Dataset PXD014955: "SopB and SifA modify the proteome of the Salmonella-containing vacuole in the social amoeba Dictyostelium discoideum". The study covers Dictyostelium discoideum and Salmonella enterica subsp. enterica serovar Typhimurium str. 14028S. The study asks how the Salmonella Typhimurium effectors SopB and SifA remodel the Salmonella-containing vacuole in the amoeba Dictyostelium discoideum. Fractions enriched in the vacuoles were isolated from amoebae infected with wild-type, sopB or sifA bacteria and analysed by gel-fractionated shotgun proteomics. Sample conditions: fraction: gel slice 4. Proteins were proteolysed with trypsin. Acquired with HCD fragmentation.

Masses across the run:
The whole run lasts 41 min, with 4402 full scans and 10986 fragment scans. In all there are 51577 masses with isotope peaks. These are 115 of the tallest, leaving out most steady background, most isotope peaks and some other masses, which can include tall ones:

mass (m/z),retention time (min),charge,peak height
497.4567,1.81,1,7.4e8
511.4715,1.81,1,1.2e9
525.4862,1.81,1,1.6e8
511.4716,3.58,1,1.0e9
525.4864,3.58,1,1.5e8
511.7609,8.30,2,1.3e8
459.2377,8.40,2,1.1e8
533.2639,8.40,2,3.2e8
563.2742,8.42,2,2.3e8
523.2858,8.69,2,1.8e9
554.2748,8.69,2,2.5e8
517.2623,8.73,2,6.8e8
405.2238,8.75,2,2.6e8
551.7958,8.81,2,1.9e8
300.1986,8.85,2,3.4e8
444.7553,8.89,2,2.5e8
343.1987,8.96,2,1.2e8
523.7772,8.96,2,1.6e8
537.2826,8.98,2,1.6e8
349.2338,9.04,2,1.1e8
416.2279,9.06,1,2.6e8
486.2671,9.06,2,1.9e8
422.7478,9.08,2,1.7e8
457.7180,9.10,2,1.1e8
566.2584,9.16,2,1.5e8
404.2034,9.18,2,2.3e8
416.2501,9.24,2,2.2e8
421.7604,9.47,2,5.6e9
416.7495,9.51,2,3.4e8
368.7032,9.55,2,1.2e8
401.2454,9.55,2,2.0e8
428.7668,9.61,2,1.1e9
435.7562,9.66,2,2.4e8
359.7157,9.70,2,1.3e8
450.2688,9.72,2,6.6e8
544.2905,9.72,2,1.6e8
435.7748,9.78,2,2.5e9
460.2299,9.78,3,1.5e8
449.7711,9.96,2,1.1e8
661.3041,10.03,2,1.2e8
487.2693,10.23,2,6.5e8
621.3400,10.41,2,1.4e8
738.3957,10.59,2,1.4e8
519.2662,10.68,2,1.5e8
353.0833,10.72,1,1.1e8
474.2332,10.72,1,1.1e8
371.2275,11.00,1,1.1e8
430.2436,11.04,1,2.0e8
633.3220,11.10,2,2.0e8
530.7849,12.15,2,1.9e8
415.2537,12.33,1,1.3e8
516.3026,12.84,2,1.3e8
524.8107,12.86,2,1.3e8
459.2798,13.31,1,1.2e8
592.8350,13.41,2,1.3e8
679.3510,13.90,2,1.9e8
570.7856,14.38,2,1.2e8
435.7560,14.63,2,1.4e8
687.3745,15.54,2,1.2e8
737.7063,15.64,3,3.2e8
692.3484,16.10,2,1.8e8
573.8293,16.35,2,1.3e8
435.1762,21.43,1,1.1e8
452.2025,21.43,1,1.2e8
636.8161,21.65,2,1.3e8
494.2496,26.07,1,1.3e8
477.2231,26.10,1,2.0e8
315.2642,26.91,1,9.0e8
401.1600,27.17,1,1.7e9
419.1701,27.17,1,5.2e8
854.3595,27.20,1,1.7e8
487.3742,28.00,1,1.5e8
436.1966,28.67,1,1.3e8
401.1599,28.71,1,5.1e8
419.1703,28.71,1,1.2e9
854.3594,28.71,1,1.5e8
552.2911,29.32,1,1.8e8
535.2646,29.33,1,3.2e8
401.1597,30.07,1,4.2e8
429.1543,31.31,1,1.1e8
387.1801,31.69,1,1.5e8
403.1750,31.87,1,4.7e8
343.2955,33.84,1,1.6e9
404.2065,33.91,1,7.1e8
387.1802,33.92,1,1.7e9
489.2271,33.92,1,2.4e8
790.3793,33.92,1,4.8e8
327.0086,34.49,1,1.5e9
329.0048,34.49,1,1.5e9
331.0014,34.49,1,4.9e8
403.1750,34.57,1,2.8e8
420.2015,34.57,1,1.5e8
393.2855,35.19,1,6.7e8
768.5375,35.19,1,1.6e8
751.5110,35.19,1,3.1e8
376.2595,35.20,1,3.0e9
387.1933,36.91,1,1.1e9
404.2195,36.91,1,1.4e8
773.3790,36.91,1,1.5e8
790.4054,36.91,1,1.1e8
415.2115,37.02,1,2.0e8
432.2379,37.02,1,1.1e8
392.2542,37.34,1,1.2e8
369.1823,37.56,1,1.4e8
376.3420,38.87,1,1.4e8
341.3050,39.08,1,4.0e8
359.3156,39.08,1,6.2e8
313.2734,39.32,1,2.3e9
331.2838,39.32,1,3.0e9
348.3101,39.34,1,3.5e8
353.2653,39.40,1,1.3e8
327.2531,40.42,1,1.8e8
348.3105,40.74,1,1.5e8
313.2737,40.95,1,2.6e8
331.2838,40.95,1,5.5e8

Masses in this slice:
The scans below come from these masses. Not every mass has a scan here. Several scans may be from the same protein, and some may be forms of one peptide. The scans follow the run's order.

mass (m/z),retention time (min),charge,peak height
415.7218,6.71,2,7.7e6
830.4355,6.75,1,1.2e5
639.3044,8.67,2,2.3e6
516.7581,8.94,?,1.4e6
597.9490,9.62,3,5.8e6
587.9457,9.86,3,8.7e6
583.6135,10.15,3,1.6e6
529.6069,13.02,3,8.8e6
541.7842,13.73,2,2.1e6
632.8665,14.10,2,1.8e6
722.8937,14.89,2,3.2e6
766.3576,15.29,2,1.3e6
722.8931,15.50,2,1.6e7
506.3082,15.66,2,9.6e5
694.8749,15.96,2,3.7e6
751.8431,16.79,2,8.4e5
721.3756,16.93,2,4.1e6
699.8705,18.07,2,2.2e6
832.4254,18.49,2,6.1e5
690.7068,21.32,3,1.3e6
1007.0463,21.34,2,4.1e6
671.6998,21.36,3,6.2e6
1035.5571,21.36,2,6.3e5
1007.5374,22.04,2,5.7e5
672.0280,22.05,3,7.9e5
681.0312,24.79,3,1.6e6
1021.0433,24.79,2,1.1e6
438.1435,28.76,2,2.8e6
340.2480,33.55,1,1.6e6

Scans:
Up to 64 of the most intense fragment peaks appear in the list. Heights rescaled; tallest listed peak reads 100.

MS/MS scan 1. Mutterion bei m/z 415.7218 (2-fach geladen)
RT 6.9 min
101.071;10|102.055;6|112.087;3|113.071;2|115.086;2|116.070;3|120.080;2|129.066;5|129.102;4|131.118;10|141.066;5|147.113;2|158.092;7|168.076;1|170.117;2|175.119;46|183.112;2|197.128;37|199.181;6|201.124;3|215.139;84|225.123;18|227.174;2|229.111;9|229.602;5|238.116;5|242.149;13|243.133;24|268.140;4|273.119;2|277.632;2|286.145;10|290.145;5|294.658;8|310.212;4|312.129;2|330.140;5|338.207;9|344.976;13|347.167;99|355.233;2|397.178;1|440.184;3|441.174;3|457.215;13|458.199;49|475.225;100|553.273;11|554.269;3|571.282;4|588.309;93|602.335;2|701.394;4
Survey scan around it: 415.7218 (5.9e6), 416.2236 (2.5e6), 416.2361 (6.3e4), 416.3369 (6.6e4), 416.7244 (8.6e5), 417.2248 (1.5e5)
Peak identities:
mz,ion
175.119,y1
290.145,y2
347.167,y3
475.225,y4
238.116,y4^2
588.309,y5
294.658,y5^2
701.394,y6
243.133,b2
158.092,y1-17
273.119,y2-17
330.140,y3-17
457.215,y4-18
458.199,y4-17
229.111,y4-18^2
229.602,y4-17^2
571.282,y5-17
286.145,y5-17^2
225.123,b2-18
338.207,b3-18
102.055,a1
215.139,a2
199.181,internal-LL-28
227.174,internal-LL
242.149,internal-LQ
355.233,internal-LLQ
101.071,imm. Q
112.087,imm. R-17
Shortlist: {"ELLQGDR": "secure, 99%"}
Source protein: Major vault protein beta (mvpB, P54659)

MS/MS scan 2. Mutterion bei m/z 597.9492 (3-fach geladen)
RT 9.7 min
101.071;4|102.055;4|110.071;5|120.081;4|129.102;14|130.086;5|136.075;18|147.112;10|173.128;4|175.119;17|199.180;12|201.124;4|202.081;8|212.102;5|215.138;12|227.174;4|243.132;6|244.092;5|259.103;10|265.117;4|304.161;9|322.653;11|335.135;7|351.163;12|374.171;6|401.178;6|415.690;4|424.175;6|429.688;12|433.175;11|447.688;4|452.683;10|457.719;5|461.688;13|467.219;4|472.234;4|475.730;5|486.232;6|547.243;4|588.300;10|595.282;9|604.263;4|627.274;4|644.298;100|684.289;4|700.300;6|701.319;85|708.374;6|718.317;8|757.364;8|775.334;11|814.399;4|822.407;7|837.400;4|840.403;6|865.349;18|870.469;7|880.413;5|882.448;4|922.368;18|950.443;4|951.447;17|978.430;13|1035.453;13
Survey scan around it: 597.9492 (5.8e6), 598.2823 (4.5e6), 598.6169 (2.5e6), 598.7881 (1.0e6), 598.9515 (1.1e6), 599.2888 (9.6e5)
Peak identities:
mz,ion
175.119,y1
304.161,y2
604.263,y4
701.319,y5
351.163,y5^2
814.399,y6
718.317,b7
865.349,b8
433.175,b8^2
978.430,b9
684.289,y5-17
700.300,b7-18
424.175,b8-18^2
950.443,a9
102.055,imm. E
110.071,imm. H
136.075,imm. Y
Shortlist: {"SVHGSSYM[Oxidation]LLPNE[Carbamidomethyl]ER": "outside chance, 25%", "[Carbamidomethyl]-SVHGSSYM[Oxidation]LLPNEER": "outside chance, 20%", "SVH[Carbamidomethyl]GSSYM[Oxidation]LLPNEER": "outside chance, 20%"}
Source protein: Major vault protein beta (mvpB, P54659), if the peptide is right

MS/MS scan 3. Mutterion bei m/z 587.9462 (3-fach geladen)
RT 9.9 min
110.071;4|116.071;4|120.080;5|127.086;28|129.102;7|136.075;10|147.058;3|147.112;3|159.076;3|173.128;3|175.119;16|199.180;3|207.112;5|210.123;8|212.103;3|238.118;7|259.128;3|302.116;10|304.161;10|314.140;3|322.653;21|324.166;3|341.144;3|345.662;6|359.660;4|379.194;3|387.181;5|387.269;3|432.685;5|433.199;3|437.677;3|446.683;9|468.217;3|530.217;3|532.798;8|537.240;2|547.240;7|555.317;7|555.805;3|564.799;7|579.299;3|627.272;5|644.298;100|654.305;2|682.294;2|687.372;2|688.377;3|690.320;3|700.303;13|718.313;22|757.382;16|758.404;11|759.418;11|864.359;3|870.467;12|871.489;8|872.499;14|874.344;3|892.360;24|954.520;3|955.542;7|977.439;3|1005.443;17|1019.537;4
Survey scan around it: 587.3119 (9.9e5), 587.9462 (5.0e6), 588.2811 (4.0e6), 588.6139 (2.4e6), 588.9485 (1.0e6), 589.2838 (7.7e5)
Peak identities: -
Shortlist: unassigned

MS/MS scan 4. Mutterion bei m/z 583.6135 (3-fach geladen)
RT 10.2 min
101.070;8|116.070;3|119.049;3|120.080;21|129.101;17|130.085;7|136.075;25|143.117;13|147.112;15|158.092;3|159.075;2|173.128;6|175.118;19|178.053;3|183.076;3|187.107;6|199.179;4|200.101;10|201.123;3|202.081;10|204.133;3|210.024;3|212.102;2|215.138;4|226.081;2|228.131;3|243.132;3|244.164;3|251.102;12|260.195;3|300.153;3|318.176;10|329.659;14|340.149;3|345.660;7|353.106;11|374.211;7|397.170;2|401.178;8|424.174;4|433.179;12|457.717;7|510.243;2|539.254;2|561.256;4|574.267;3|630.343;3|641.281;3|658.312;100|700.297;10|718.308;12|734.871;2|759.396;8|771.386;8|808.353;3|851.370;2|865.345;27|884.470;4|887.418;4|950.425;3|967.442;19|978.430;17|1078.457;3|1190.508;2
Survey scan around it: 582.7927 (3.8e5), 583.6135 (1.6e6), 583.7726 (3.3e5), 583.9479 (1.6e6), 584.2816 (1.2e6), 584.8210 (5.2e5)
Peak identities:
mz,ion
175.118,y1
318.176,y2
561.256,y4
658.312,y5
329.659,y5^2
884.470,y7
187.107,b2
718.308,b7
865.345,b8
433.179,b8^2
978.430,b9
158.092,y1-17
641.281,y5-17
700.297,b7-18
424.174,b8-18^2
212.102,internal-PN
251.102,internal-SY
374.211,internal-M[Oxidation]LL
136.075,imm. Y
Shortlist: {"SVHGSSYM[Oxidation]LLPNEE[Methyl]R": "probable, 85%"}
Source protein: Major vault protein beta (mvpB, P54659)

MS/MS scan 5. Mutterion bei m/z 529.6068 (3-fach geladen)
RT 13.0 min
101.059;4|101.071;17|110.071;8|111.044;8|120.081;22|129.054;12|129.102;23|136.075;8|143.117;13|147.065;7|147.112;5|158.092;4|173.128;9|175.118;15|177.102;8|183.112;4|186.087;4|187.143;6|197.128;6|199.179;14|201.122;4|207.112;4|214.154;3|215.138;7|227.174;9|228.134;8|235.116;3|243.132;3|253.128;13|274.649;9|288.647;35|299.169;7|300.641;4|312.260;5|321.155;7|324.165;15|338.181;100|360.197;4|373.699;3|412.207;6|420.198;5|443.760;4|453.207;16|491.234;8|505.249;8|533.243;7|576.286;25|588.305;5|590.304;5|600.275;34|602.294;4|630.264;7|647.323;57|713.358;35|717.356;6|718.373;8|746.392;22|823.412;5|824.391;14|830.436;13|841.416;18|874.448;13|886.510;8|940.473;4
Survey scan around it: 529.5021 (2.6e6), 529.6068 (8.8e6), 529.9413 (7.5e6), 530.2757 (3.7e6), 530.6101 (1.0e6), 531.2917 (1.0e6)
Peak identities:
mz,ion
175.118,y1
338.181,y2
453.207,y3
600.275,y4
300.641,y4^2
713.358,y5
841.416,y6
197.128,b2
505.249,b4
253.128,b4^2
576.286,b5
288.647,b5^2
647.323,b6
324.165,b6^2
746.392,b7
373.699,b7^2
874.448,b8
158.092,y1-17
321.155,y2-17
823.412,y6-18
824.391,y6-17
412.207,y6-18^2
186.087,internal-NA
228.134,internal-VQ
299.169,internal-AVQ
101.071,imm. Q
110.071,imm. H
120.081,imm. F
136.075,imm. Y
Shortlist: {"VPH[Carbamidomethyl]NAAVQIFDYR": "uncertain, 55%", "[Carbamidomethyl]-VPHNAAVQIFDYR": "outside chance, 15%"}
Source protein: Major vault protein beta (mvpB, P54659), if the peptide is right

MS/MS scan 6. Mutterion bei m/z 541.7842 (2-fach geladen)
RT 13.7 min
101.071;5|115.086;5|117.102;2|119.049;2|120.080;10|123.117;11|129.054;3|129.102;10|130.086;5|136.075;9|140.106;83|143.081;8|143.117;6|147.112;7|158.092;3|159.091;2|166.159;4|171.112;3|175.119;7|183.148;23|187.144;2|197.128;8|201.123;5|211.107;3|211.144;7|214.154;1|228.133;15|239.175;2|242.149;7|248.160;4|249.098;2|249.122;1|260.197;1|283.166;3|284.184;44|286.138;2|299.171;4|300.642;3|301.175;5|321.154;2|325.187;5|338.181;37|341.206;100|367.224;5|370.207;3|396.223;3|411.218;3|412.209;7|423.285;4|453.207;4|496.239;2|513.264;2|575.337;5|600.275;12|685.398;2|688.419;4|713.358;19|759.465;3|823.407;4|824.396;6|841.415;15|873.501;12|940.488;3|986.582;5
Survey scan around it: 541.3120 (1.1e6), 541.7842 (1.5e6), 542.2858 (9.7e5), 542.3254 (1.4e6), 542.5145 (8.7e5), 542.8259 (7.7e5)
Peak identities:
mz,ion
175.119,y1
338.181,y2
453.207,y3
600.275,y4
300.642,y4^2
713.358,y5
841.415,y6
940.488,y7
143.081,b2
242.149,b3
370.207,b4
158.092,y1-17
321.154,y2-17
823.407,y6-18
824.396,y6-17
412.209,y6-18^2
115.086,a2
214.154,a3
299.171,internal-AVQ
101.071,imm. Q
120.080,imm. F
136.075,imm. Y
Shortlist: {"AAVQIFDYR": "secure, 99%"}
Source protein: Major vault protein beta (mvpB, P54659)

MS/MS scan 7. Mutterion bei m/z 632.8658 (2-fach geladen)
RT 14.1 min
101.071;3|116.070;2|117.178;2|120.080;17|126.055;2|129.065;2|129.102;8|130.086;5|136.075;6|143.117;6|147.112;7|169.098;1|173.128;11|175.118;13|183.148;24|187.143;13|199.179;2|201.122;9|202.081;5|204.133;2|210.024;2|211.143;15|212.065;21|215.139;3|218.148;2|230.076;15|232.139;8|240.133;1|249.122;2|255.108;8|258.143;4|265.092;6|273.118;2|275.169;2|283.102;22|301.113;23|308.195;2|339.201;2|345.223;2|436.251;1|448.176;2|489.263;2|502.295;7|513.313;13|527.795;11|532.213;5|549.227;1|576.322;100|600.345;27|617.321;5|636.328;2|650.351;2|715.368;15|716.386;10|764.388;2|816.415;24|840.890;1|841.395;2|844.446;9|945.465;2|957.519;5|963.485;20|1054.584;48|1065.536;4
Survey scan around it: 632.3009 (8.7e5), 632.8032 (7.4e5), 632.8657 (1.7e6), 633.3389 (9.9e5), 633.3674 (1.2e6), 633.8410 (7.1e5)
Peak identities:
mz,ion
175.118,y1
502.295,y4
617.321,y5
716.386,y6
844.446,y7
1054.584,y9
527.795,y9^2
576.322,y10^2
211.143,b2
308.195,b3
183.148,a2
339.201,internal-PIQ
436.251,internal-PPIQ
650.351,internal-PPIQVD
101.071,imm. Q
Shortlist: {"IPPIQVDVVER": "secure, 99%"}
Source protein: Major vault protein beta (mvpB, P54659)

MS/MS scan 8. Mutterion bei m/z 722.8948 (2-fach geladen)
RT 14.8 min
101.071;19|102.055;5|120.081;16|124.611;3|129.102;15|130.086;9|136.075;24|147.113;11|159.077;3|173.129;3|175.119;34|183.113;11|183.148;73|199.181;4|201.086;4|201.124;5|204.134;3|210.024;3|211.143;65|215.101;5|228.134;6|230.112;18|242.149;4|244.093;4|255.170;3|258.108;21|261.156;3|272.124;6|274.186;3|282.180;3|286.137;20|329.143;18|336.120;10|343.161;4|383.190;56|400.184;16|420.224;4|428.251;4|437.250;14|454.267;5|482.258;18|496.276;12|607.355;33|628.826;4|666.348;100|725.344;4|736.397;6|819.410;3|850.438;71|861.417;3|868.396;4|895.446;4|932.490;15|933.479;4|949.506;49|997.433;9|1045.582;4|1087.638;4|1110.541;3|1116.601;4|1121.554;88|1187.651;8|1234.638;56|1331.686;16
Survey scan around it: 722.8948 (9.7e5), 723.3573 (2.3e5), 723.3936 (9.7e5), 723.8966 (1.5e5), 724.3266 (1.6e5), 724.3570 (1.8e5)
Peak identities:
mz,ion
175.119,y1
274.186,y2
437.250,y3
607.355,y5
736.397,y6
850.438,y7
949.506,y8
1121.554,y9
1234.638,y10
1331.686,y11
666.348,y11^2
211.143,b2
496.276,b4
895.446,b8
420.224,y3-17
183.148,a2
244.093,internal-NE
272.124,internal-D[Carbamidomethyl]V
286.137,internal-LD[Carbamidomethyl]
343.161,internal-VNE
383.190,internal-PLD[Carbamidomethyl]
400.184,internal-VNEG
482.258,internal-PLD[Carbamidomethyl]V
725.344,internal-PLD[Carbamidomethyl]VNE
102.055,imm. E
136.075,imm. Y
Shortlist: {"IPLD[Carbamidomethyl]VNEGIYVR": "probable, 90%"}
Source protein: Major vault protein beta (mvpB, P54659)

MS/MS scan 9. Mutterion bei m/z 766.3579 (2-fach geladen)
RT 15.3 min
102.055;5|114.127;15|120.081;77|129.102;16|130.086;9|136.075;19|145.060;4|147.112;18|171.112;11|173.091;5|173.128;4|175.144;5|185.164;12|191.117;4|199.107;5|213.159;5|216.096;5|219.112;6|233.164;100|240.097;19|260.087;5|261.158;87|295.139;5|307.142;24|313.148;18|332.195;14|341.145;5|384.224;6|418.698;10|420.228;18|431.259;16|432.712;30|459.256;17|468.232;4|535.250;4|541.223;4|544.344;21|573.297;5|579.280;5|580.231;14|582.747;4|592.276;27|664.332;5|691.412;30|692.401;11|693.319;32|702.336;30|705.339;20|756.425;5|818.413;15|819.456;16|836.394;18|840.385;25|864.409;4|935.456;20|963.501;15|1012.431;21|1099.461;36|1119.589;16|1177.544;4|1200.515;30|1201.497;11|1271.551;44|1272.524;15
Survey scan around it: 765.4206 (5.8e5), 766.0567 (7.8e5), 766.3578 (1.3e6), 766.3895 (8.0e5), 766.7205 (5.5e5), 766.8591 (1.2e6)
Peak identities:
mz,ion
147.112,y1
307.142,y2
420.228,y3
535.250,y4
592.276,y5
693.319,y6
840.385,y7
1012.431,y8
1099.461,y9
1200.515,y10
1271.551,y11
261.158,b2
332.195,b3
129.102,y1-18
130.086,y1-17
233.164,a2
173.091,internal-AT
191.117,internal-FA-28
219.112,internal-FA
260.087,internal-SD[Carbamidomethyl]
120.081,imm. F
Shortlist: {"LFATSD[Carbamidomethyl]FTGDLC[Carbamidomethyl]K": "probable, 90%"}
Source protein: Major vault protein beta (mvpB, P54659)

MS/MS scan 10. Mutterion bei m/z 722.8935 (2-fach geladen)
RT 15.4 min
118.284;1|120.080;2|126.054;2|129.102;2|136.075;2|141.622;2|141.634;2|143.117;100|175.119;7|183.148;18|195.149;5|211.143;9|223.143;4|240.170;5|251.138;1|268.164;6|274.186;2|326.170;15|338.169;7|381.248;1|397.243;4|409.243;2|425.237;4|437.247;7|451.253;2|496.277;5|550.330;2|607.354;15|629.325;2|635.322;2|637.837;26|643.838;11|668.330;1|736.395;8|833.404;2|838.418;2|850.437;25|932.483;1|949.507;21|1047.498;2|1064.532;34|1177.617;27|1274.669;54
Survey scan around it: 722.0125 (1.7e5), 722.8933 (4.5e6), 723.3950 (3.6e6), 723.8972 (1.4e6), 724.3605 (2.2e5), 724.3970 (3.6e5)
The same precursor as scan 8. A modification may sit on another residue here, which would move the fragments between the two sites. Recurring here: that scan's b4, y1, y2, y3, y5, y6, y7 and y8.
Peak identities:
mz,ion
175.119,y1
274.186,y2
437.247,y3
550.330,y4
607.354,y5
736.395,y6
850.437,y7
949.507,y8
1064.532,y9
1177.617,y10
1274.669,y11
637.837,y11^2
268.164,b2
381.248,b3
496.277,b4
838.418,b7
833.404,y7-17
932.483,y8-17
1047.498,y9-17
629.325,y11-17^2
143.117,a1
240.170,a2
183.148,internal-PL-28
211.143,internal-PL
326.170,internal-PLD
425.237,internal-PLDV
136.075,imm. Y
Shortlist: {"[Carbamidomethyl]-IPLDVNEGIYVR": "probable, 85%"}
Source protein: Major vault protein beta (mvpB, P54659)

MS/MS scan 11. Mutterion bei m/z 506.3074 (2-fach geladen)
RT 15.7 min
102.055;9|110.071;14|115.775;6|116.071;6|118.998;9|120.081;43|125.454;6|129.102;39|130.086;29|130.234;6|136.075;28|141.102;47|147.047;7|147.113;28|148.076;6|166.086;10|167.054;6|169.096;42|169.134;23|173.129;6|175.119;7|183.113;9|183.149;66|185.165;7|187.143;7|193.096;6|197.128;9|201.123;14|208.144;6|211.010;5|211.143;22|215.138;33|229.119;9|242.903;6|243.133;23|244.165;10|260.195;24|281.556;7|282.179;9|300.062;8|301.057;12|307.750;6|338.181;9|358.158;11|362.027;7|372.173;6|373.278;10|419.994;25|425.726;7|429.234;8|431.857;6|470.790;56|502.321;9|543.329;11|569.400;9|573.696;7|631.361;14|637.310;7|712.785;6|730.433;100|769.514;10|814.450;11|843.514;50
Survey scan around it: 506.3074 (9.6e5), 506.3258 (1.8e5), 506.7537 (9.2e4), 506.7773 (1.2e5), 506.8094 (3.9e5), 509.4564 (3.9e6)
Peak identities:
mz,ion
147.113,y1
260.195,y2
373.278,y3
502.321,y4
631.361,y5
730.433,y6
843.514,y7
470.790,y8^2
169.096,b2
282.179,b3
129.102,y1-18
130.086,y1-17
141.102,a2
358.158,internal-VEE
372.173,internal-EEL
102.055,imm. E
Shortlist: {"APIVEELLK": "secure, 99%"}
Source protein: Major vault protein beta (mvpB, P54659)

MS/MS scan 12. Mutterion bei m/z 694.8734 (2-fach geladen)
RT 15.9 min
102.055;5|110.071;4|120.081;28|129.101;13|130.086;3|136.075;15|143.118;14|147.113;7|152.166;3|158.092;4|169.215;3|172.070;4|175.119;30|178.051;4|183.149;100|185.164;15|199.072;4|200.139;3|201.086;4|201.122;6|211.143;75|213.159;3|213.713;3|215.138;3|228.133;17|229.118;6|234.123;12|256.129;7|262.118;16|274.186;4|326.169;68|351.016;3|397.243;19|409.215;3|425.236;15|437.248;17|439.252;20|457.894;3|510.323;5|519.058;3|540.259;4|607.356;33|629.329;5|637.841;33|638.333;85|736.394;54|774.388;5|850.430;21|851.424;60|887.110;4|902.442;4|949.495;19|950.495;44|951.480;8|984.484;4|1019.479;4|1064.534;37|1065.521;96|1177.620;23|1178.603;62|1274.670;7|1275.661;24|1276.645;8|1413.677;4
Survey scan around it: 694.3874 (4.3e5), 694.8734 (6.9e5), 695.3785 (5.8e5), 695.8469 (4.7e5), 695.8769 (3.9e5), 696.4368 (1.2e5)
Relative to scan 10, this peptide measures about 56.04 Da lighter. Recurring here: that scan's y1, y2, y3, y5 and y6.
Peak identities:
mz,ion
175.119,y1
274.186,y2
437.248,y3
607.356,y5
736.394,y6
851.424,y7
950.495,y8
1065.521,y9
1178.603,y10
1275.661,y11
638.333,y11^2
211.143,b2
439.252,b4
158.092,y1-17
629.329,y11-18^2
183.149,a2
201.122,internal-LD-28
229.118,internal-LD
326.169,internal-PLD
425.236,internal-PLDV
102.055,imm. E
136.075,imm. Y
Shortlist: {"IPLDVN[Deamidated]EGIYVR": "secure, 99%"}
Source protein: Major vault protein beta (mvpB, P54659)

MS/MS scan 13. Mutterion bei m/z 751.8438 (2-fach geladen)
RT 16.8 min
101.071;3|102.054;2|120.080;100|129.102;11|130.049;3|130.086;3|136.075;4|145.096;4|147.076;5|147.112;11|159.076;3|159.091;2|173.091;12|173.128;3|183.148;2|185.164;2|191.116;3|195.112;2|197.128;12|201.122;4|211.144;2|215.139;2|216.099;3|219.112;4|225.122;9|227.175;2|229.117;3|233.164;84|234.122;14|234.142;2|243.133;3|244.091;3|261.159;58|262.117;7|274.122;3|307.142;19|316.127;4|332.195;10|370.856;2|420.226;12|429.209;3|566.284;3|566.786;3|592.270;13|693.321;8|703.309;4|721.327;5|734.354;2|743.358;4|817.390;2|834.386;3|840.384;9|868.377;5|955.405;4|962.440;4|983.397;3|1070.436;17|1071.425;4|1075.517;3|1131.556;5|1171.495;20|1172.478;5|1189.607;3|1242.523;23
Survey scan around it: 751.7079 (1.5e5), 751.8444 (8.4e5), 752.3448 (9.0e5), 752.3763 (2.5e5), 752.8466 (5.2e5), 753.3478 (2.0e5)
Compared with scan 9, this peptide measures about 29.03 Da lighter. Shared peaks include that scan's b2, b3, y1, y2, y3, y5, y6 and y7. Shifted by that mass: scan 9's y9 to 1070.436, y10 to 1171.495, y11 to 1242.523.
Peak identities:
mz,ion
147.112,y1
307.142,y2
420.226,y3
592.270,y5
693.321,y6
840.384,y7
955.405,y8
1070.436,y9
1171.495,y10
1242.523,y11
261.159,b2
332.195,b3
129.102,y1-18
130.086,y1-17
233.164,a2
145.096,internal-AT-28
159.076,internal-TG
173.091,internal-AT
191.116,internal-FA-28
201.122,internal-DL-28
219.112,internal-FA
229.117,internal-DL
274.122,internal-LC[Carbamidomethyl]
120.080,imm. F
Shortlist: {"LFATS[Formyl]DFTGDLC[Carbamidomethyl]K": "favoured, 75%", "LFATSDFT[Formyl]GDLC[Carbamidomethyl]K": "outside chance, 10%"}
Source protein: Major vault protein beta (mvpB, P54659)

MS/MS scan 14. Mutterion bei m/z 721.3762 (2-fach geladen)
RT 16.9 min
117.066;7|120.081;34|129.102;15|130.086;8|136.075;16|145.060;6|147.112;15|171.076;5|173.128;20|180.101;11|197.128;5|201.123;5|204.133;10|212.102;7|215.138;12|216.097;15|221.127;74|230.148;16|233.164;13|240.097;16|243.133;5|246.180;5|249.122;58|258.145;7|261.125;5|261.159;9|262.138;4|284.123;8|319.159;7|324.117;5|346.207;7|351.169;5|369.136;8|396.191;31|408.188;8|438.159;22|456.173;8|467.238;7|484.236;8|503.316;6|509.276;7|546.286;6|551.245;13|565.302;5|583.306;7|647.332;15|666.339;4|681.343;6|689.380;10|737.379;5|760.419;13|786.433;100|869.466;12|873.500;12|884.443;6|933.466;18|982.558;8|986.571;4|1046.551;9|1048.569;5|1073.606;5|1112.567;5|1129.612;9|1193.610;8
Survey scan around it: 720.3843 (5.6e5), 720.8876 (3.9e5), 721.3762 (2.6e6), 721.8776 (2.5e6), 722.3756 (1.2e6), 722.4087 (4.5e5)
Peak identities:
mz,ion
147.112,y1
246.180,y2
689.380,y6
786.433,y7
933.466,y8
467.238,y8^2
1046.551,y9
1193.610,y10
249.122,b2
396.191,b3
509.276,b4
129.102,y1-18
130.086,y1-17
869.466,y8-64
982.558,y9-64
221.127,a2
173.128,internal-SL-28
201.123,internal-SL
233.164,internal-FL-28
261.125,internal-LM[Oxidation]
261.159,internal-FL
120.081,imm. F
Shortlist: {"TFFLM[Oxidation]PGE[Carbamidomethyl]SLVK": "uncertain, 40%"}
Source protein: Major vault protein beta (mvpB, P54659), if the peptide is right

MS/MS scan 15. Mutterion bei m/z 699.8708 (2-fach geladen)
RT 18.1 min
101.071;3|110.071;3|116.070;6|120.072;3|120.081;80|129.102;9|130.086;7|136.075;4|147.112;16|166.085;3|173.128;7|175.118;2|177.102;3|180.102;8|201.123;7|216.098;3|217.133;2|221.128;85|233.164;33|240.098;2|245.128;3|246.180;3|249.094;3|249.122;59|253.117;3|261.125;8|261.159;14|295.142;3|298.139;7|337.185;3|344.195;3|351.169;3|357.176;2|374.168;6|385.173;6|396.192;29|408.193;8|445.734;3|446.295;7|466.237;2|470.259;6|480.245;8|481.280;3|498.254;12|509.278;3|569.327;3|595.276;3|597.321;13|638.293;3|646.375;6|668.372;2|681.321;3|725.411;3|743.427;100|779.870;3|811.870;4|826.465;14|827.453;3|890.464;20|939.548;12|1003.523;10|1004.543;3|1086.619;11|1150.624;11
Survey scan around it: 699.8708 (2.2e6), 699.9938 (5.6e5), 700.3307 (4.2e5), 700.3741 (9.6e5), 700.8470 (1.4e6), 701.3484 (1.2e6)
Peak identities:
mz,ion
147.112,y1
246.180,y2
446.295,y4
646.375,y6
743.427,y7
890.464,y8
445.734,y8^2
1150.624,y10
249.122,b2
396.192,b3
509.278,b4
129.102,y1-18
130.086,y1-17
725.411,y7-18
826.465,y8-64
939.548,y9-64
1086.619,y10-64
638.293,b5-18
221.128,a2
481.280,a4
173.128,internal-SL-28
201.123,internal-SL
233.164,internal-FL-28
261.125,internal-LM[Oxidation]
261.159,internal-FL
295.142,internal-FF
298.139,internal-PGE[Methyl]
385.173,internal-PGE[Methyl]S
408.193,internal-FLM[Oxidation]
498.254,internal-PGE[Methyl]SL
597.321,internal-PGE[Methyl]SLV
120.081,imm. F
Shortlist: {"TFFLM[Oxidation]PGE[Methyl]SLVK": "probable, 90%"}
Source protein: Major vault protein beta (mvpB, P54659)

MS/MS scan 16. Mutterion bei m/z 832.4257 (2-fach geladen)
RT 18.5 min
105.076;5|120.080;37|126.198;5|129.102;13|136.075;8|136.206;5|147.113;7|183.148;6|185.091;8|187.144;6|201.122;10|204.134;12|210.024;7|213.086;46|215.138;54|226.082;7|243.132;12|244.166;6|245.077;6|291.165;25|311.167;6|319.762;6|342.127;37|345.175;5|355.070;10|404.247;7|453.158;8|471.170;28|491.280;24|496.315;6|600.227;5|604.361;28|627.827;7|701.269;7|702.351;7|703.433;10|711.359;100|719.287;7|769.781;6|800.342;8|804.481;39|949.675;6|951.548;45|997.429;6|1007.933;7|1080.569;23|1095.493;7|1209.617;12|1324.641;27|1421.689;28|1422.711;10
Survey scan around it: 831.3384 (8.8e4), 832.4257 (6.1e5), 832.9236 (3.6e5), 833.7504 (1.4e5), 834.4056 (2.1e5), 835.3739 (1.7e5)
Peak identities:
mz,ion
147.113,y1
204.134,y2
291.165,y3
404.247,y4
491.280,y5
604.361,y6
703.433,y7
804.481,y8
951.548,y9
1209.617,y11
1324.641,y12
1421.689,y13
711.359,y13^2
243.132,b2
129.102,y1-18
702.351,y13-18^2
215.138,a2
185.091,internal-PD-28
201.122,internal-TV
213.086,internal-PD
245.077,internal-DE
342.127,internal-EPD
345.175,internal-SLSG
471.170,internal-EPDE
719.287,internal-PDEEFT
120.080,imm. F
Shortlist: {"LEPDEEFTVLSLSGK": "secure, 99%"}
Source protein: Major vault protein beta (mvpB, P54659)

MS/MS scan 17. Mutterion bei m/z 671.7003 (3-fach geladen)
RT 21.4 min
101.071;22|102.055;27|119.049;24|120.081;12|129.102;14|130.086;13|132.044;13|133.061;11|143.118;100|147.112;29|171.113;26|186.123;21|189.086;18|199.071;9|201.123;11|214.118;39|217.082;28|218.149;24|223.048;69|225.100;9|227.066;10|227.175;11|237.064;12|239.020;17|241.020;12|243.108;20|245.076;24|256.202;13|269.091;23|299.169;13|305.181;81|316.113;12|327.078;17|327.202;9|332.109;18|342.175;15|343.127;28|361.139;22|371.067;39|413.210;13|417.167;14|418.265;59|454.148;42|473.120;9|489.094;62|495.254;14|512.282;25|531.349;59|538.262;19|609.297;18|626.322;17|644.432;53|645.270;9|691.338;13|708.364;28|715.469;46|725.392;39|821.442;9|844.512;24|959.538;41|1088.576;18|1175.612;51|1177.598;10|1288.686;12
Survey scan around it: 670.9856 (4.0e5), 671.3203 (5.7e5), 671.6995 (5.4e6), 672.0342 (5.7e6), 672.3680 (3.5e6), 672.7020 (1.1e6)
Peak identities:
mz,ion
147.112,y1
218.149,y2
305.181,y3
418.265,y4
531.349,y5
644.432,y6
715.469,y7
844.512,y8
959.538,y9
1088.576,y10
1175.612,y11
1288.686,y12
171.113,b2
299.169,b3
413.210,b4
512.282,b5
626.322,b6
725.392,b7
129.102,y1-18
130.086,y1-17
201.123,y2-17
495.254,b5-17
609.297,b6-17
708.364,b7-17
821.442,b8-17
143.118,a2
186.123,internal-NV-28
189.086,internal-SE-28
199.071,internal-SE-18
214.118,internal-NV
217.082,internal-SE
227.066,internal-ED-18
227.175,internal-LL
243.108,internal-QN
245.076,internal-ED
316.113,internal-DEA
327.202,internal-NVL
332.109,internal-SED
342.175,internal-QNV
101.071,imm. Q
102.055,imm. E
Shortlist: {"GIQNVNVLSEDEALLLSAK": "secure, 99%"}
Source protein: Major vault protein beta (mvpB, P54659)

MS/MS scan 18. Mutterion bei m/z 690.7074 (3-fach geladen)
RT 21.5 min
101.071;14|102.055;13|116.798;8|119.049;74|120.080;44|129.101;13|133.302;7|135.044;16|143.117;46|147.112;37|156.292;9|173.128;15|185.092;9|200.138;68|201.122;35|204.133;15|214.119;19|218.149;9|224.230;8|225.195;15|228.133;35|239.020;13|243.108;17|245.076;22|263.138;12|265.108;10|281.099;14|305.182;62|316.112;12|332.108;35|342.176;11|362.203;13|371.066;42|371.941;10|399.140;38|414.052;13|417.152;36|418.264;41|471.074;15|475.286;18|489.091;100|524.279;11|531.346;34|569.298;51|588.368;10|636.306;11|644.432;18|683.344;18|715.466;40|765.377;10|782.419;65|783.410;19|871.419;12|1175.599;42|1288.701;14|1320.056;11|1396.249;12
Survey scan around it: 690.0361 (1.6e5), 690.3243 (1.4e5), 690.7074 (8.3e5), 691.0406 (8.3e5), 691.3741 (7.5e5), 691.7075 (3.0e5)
Relative to scan 17, the neutral mass is about 57.02 Da heavier. Recurring here: that scan's y2, y3, y4, y5, y6, y7, y11 and y12. Moved by the same mass: scan 17's b2 to 228.133, b5 to 569.298, b6 to 683.344, b7 to 782.419.
Peak identities:
mz,ion
147.112,y1
218.149,y2
305.182,y3
418.264,y4
531.346,y5
644.432,y6
715.466,y7
1175.599,y11
1288.701,y12
228.133,b2
569.298,b5
683.344,b6
782.419,b7
129.101,y1-18
201.122,y2-17
765.377,b7-17
200.138,a2
214.119,internal-NV
243.108,internal-QN
245.076,internal-ED
316.112,internal-DEA
332.108,internal-SED
342.176,internal-QNV
101.071,imm. Q
102.055,imm. E
Shortlist: {"[Carbamidomethyl]-GIQNVNVLSEDEALLLSAK": "favoured, 70%"}
Source protein: Major vault protein beta (mvpB, P54659), if the peptide is right

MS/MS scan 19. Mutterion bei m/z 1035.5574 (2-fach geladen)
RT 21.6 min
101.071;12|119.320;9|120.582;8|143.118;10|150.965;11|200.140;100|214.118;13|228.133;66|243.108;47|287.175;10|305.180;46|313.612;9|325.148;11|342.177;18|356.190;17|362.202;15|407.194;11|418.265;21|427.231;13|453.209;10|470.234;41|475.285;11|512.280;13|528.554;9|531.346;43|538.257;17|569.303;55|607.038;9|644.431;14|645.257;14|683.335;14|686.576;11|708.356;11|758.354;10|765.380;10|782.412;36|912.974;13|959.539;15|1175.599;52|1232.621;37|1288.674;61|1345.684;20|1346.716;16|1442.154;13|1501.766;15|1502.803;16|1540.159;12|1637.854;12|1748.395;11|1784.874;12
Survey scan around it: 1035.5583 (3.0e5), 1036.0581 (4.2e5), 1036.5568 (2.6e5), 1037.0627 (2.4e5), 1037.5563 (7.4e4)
Compared with scan 17, this peptide measures about 57.02 Da heavier. The peaks in common include that scan's y3, y4, y5, y6, y9 and y11. Shifted by that mass: scan 17's b2 to 228.133, b3 to 356.190, b4 to 470.234, b5 to 569.303, b6 to 683.335.
Peak identities:
mz,ion
305.180,y3
418.265,y4
531.346,y5
644.431,y6
959.539,y9
1175.599,y11
228.133,b2
356.190,b3
470.234,b4
569.303,b5
683.335,b6
782.412,b7
287.175,y3-18
912.974,y17-18^2
453.209,b4-17
765.380,b7-17
200.140,a2
214.118,internal-NV
243.108,internal-QN
342.177,internal-QNV
101.071,imm. Q
Shortlist: {"[Carbamidomethyl]-GIQNVNVLSEDEALLLSAK": "favoured, 75%"}
Source protein: Major vault protein beta (mvpB, P54659), if the peptide is right

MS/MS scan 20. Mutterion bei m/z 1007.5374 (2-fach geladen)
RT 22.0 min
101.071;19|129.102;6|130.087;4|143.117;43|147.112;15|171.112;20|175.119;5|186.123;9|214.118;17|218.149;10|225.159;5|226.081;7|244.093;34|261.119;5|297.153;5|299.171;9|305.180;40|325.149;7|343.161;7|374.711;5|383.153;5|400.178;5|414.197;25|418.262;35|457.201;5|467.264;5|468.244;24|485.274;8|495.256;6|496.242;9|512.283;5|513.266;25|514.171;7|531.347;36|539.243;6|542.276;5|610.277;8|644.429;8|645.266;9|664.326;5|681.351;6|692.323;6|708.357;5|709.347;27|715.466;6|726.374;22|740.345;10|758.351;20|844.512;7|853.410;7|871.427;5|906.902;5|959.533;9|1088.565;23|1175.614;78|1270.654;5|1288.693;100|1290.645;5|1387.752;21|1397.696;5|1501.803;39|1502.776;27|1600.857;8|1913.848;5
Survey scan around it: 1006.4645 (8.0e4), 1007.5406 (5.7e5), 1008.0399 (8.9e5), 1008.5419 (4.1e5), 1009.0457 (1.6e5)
Compared with scan 17, the neutral mass is about 0.98 Da heavier. Recurring here: scan 17's y5, y6, y7, y8, y9, y10, y11 and y12. Shifted by that mass: that scan's b4 to 414.197, b5 to 513.266, b7 to 726.374.
Peak identities:
mz,ion
147.112,y1
218.149,y2
305.180,y3
418.262,y4
531.347,y5
644.429,y6
715.466,y7
844.512,y8
959.533,y9
1088.565,y10
1175.614,y11
1288.693,y12
1387.752,y13
1501.803,y14
1600.857,y15
171.112,b2
299.171,b3
414.197,b4
513.266,b5
726.374,b7
129.102,y1-18
130.087,y1-17
495.256,b5-18
496.242,b5-17
610.277,b6-17
708.357,b7-18
709.347,b7-17
143.117,a2
186.123,internal-VN-28
214.118,internal-VN
244.093,internal-QN[Deamidated]
343.161,internal-QN[Deamidated]V
457.201,internal-QN[Deamidated]VN
101.071,imm. Q
Shortlist: {"GIQN[Deamidated]VNVLSEDEALLLSAK": "favoured, 75%", "GIQ[Deamidated]NVNVLSEDEALLLSAK": "outside chance, 25%"}
Source protein: Major vault protein beta (mvpB, P54659)

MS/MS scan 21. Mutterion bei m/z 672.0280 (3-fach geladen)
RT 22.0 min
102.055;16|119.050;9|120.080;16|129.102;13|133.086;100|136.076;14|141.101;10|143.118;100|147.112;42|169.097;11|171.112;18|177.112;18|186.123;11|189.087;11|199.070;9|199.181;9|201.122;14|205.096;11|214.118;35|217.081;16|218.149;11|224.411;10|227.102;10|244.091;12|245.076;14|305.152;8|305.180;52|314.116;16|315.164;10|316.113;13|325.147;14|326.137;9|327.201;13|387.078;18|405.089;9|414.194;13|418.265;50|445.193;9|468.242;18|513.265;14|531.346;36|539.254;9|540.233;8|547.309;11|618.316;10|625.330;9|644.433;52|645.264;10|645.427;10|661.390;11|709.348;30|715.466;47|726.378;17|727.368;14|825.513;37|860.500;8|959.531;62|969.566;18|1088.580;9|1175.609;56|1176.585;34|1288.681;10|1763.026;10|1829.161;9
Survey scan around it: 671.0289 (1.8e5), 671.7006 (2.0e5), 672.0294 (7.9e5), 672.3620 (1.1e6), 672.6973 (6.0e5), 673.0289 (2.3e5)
Relative to scan 17, this peptide measures about 0.98 Da heavier. The peaks in common include that scan's y4, y5, y6, y7, y9, y10, y11 and y12. Moved by the same mass: scan 17's b4 to 414.194, b5 to 513.265, b7 to 726.378.
Peak identities:
mz,ion
147.112,y1
218.149,y2
305.180,y3
418.265,y4
531.346,y5
644.433,y6
715.466,y7
959.531,y9
1088.580,y10
1175.609,y11
1288.681,y12
171.112,b2
414.194,b4
513.265,b5
726.378,b7
129.102,y1-18
201.122,y2-17
709.348,b7-17
143.118,a2
186.123,internal-NV-28
189.087,internal-SE-28
199.070,internal-SE-18
214.118,internal-NV
217.081,internal-SE
244.091,internal-Q[Deamidated]N
245.076,internal-ED
316.113,internal-DEA
327.201,internal-NVL
445.193,internal-LSED
102.055,imm. E
Shortlist: {"GIQ[Deamidated]NVNVLSEDEALLLSAK": "uncertain, 50%", "GIQN[Deamidated]VNVLSEDEALLLSAK": "uncertain, 45%"}
Source protein: Major vault protein beta (mvpB, P54659)

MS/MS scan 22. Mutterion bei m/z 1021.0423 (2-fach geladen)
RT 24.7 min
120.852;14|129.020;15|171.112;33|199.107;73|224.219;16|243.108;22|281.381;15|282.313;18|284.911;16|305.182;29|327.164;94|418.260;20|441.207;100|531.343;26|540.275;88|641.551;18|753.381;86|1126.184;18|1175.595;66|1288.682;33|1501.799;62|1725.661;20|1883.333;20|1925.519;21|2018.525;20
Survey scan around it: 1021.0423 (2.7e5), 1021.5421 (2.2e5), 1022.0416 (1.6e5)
Against scan 17, this peptide measures about 27.99 Da heavier. Shared peaks include that scan's y3, y4, y5, y11 and y12. Shifted by that mass: scan 17's b2 to 199.107, b3 to 327.164, b4 to 441.207, b5 to 540.275, b7 to 753.381.
Peak identities:
mz,ion
305.182,y3
418.260,y4
531.343,y5
1175.595,y11
1288.682,y12
1501.799,y14
199.107,b2
327.164,b3
441.207,b4
540.275,b5
753.381,b7
171.112,a2
243.108,internal-QN
Shortlist: {"[Formyl]-GIQNVNVLSEDEALLLSAK": "probable, 90%"}
Source protein: Major vault protein beta (mvpB, P54659)

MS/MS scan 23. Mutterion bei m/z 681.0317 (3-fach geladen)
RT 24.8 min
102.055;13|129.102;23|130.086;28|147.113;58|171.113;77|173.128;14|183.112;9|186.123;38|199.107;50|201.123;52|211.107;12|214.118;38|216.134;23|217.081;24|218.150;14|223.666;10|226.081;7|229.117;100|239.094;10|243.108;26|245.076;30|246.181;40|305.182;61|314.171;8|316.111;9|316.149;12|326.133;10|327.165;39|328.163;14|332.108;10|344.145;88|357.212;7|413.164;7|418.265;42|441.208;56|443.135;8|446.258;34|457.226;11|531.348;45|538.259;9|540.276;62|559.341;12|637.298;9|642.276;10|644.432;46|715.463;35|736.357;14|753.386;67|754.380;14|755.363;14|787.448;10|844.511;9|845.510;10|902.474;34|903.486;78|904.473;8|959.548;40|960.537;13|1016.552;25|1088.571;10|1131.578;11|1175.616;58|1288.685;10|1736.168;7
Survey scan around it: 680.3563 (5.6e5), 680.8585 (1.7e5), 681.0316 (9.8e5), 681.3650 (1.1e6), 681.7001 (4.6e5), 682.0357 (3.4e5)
The same neutral mass as scan 22, in a different charge state and at about the same time. The peaks in common include that scan's b4, b5, b7, y3, y4, y5, y11 and y12.
Peak identities:
mz,ion
147.113,y1
218.150,y2
305.182,y3
418.265,y4
531.348,y5
644.432,y6
715.463,y7
844.511,y8
1088.571,y10
1175.616,y11
1288.685,y12
199.107,b2
327.165,b3
441.208,b4
540.276,b5
753.386,b7
129.102,y1-18
130.086,y1-17
201.123,y2-17
637.298,b6-17
736.357,b7-17
171.113,a2
186.123,internal-NV-28
214.118,internal-NV
217.081,internal-SE
243.108,internal-QN
245.076,internal-ED
314.171,internal-EAL
316.111,internal-DEA
328.163,internal-NVN
332.108,internal-SED
102.055,imm. E
Shortlist: {"[Formyl]-GIQNVNVLSEDEALLLSAK": "probable, 85%"}
Source protein: Major vault protein beta (mvpB, P54659)

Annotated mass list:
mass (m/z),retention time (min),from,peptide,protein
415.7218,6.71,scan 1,ELLQGDR,mvpB
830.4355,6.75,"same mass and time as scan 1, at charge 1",ELLQGDR,mvpB
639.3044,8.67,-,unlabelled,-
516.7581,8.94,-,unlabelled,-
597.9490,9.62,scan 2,SVHGSSYM[Oxidation]LLPNE[Carbamidomethyl]ER (only a guess),"mvpB, if the peptide is right"
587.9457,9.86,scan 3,unlabelled,-
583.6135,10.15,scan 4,SVHGSSYM[Oxidation]LLPNEE[Methyl]R,mvpB
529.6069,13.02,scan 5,VPH[Carbamidomethyl]NAAVQIFDYR (uncertain),"mvpB, if the peptide is right"
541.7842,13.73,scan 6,AAVQIFDYR,mvpB
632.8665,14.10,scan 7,IPPIQVDVVER,mvpB
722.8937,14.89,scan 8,IPLD[Carbamidomethyl]VNEGIYVR,mvpB
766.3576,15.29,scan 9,LFATSD[Carbamidomethyl]FTGDLC[Carbamidomethyl]K,mvpB
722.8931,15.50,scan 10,[Carbamidomethyl]-IPLDVNEGIYVR,mvpB
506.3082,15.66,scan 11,APIVEELLK,mvpB
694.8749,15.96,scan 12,IPLDVN[Deamidated]EGIYVR,mvpB
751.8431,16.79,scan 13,LFATS[Formyl]DFTGDLC[Carbamidomethyl]K (site uncertain),mvpB
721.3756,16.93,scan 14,TFFLM[Oxidation]PGE[Carbamidomethyl]SLVK (only a guess),"mvpB, if the peptide is right"
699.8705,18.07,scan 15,TFFLM[Oxidation]PGE[Methyl]SLVK,mvpB
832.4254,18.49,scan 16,LEPDEEFTVLSLSGK,mvpB
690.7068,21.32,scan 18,[Carbamidomethyl]-GIQNVNVLSEDEALLLSAK (uncertain),"mvpB, if the peptide is right"
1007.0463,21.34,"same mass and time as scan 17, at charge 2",GIQNVNVLSEDEALLLSAK,mvpB
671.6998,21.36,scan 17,GIQNVNVLSEDEALLLSAK,mvpB
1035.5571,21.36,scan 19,[Carbamidomethyl]-GIQNVNVLSEDEALLLSAK (uncertain),"mvpB, if the peptide is right"
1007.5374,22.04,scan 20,GIQN[Deamidated]VNVLSEDEALLLSAK (site uncertain),mvpB
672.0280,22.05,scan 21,GIQ[Deamidated]NVNVLSEDEALLLSAK (site uncertain),mvpB
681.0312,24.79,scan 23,[Formyl]-GIQNVNVLSEDEALLLSAK,mvpB
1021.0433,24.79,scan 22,[Formyl]-GIQNVNVLSEDEALLLSAK,mvpB
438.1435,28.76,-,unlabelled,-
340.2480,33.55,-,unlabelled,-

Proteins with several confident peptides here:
- Scans 1, 4, 6, 7, 8, 9, 10, 11, 12, 13, 15, 16, 17, 20, 21, 22 and 23: 10 peptides of Major vault protein beta (mvpB, P54659). These scans cover residues 309-346, 375-385, 389-400, 409-423, 429-437, 467-475, 490-504 and 558-570 of its 846 residues. Scans 2, 5, 14, 18 and 19 may belong here too.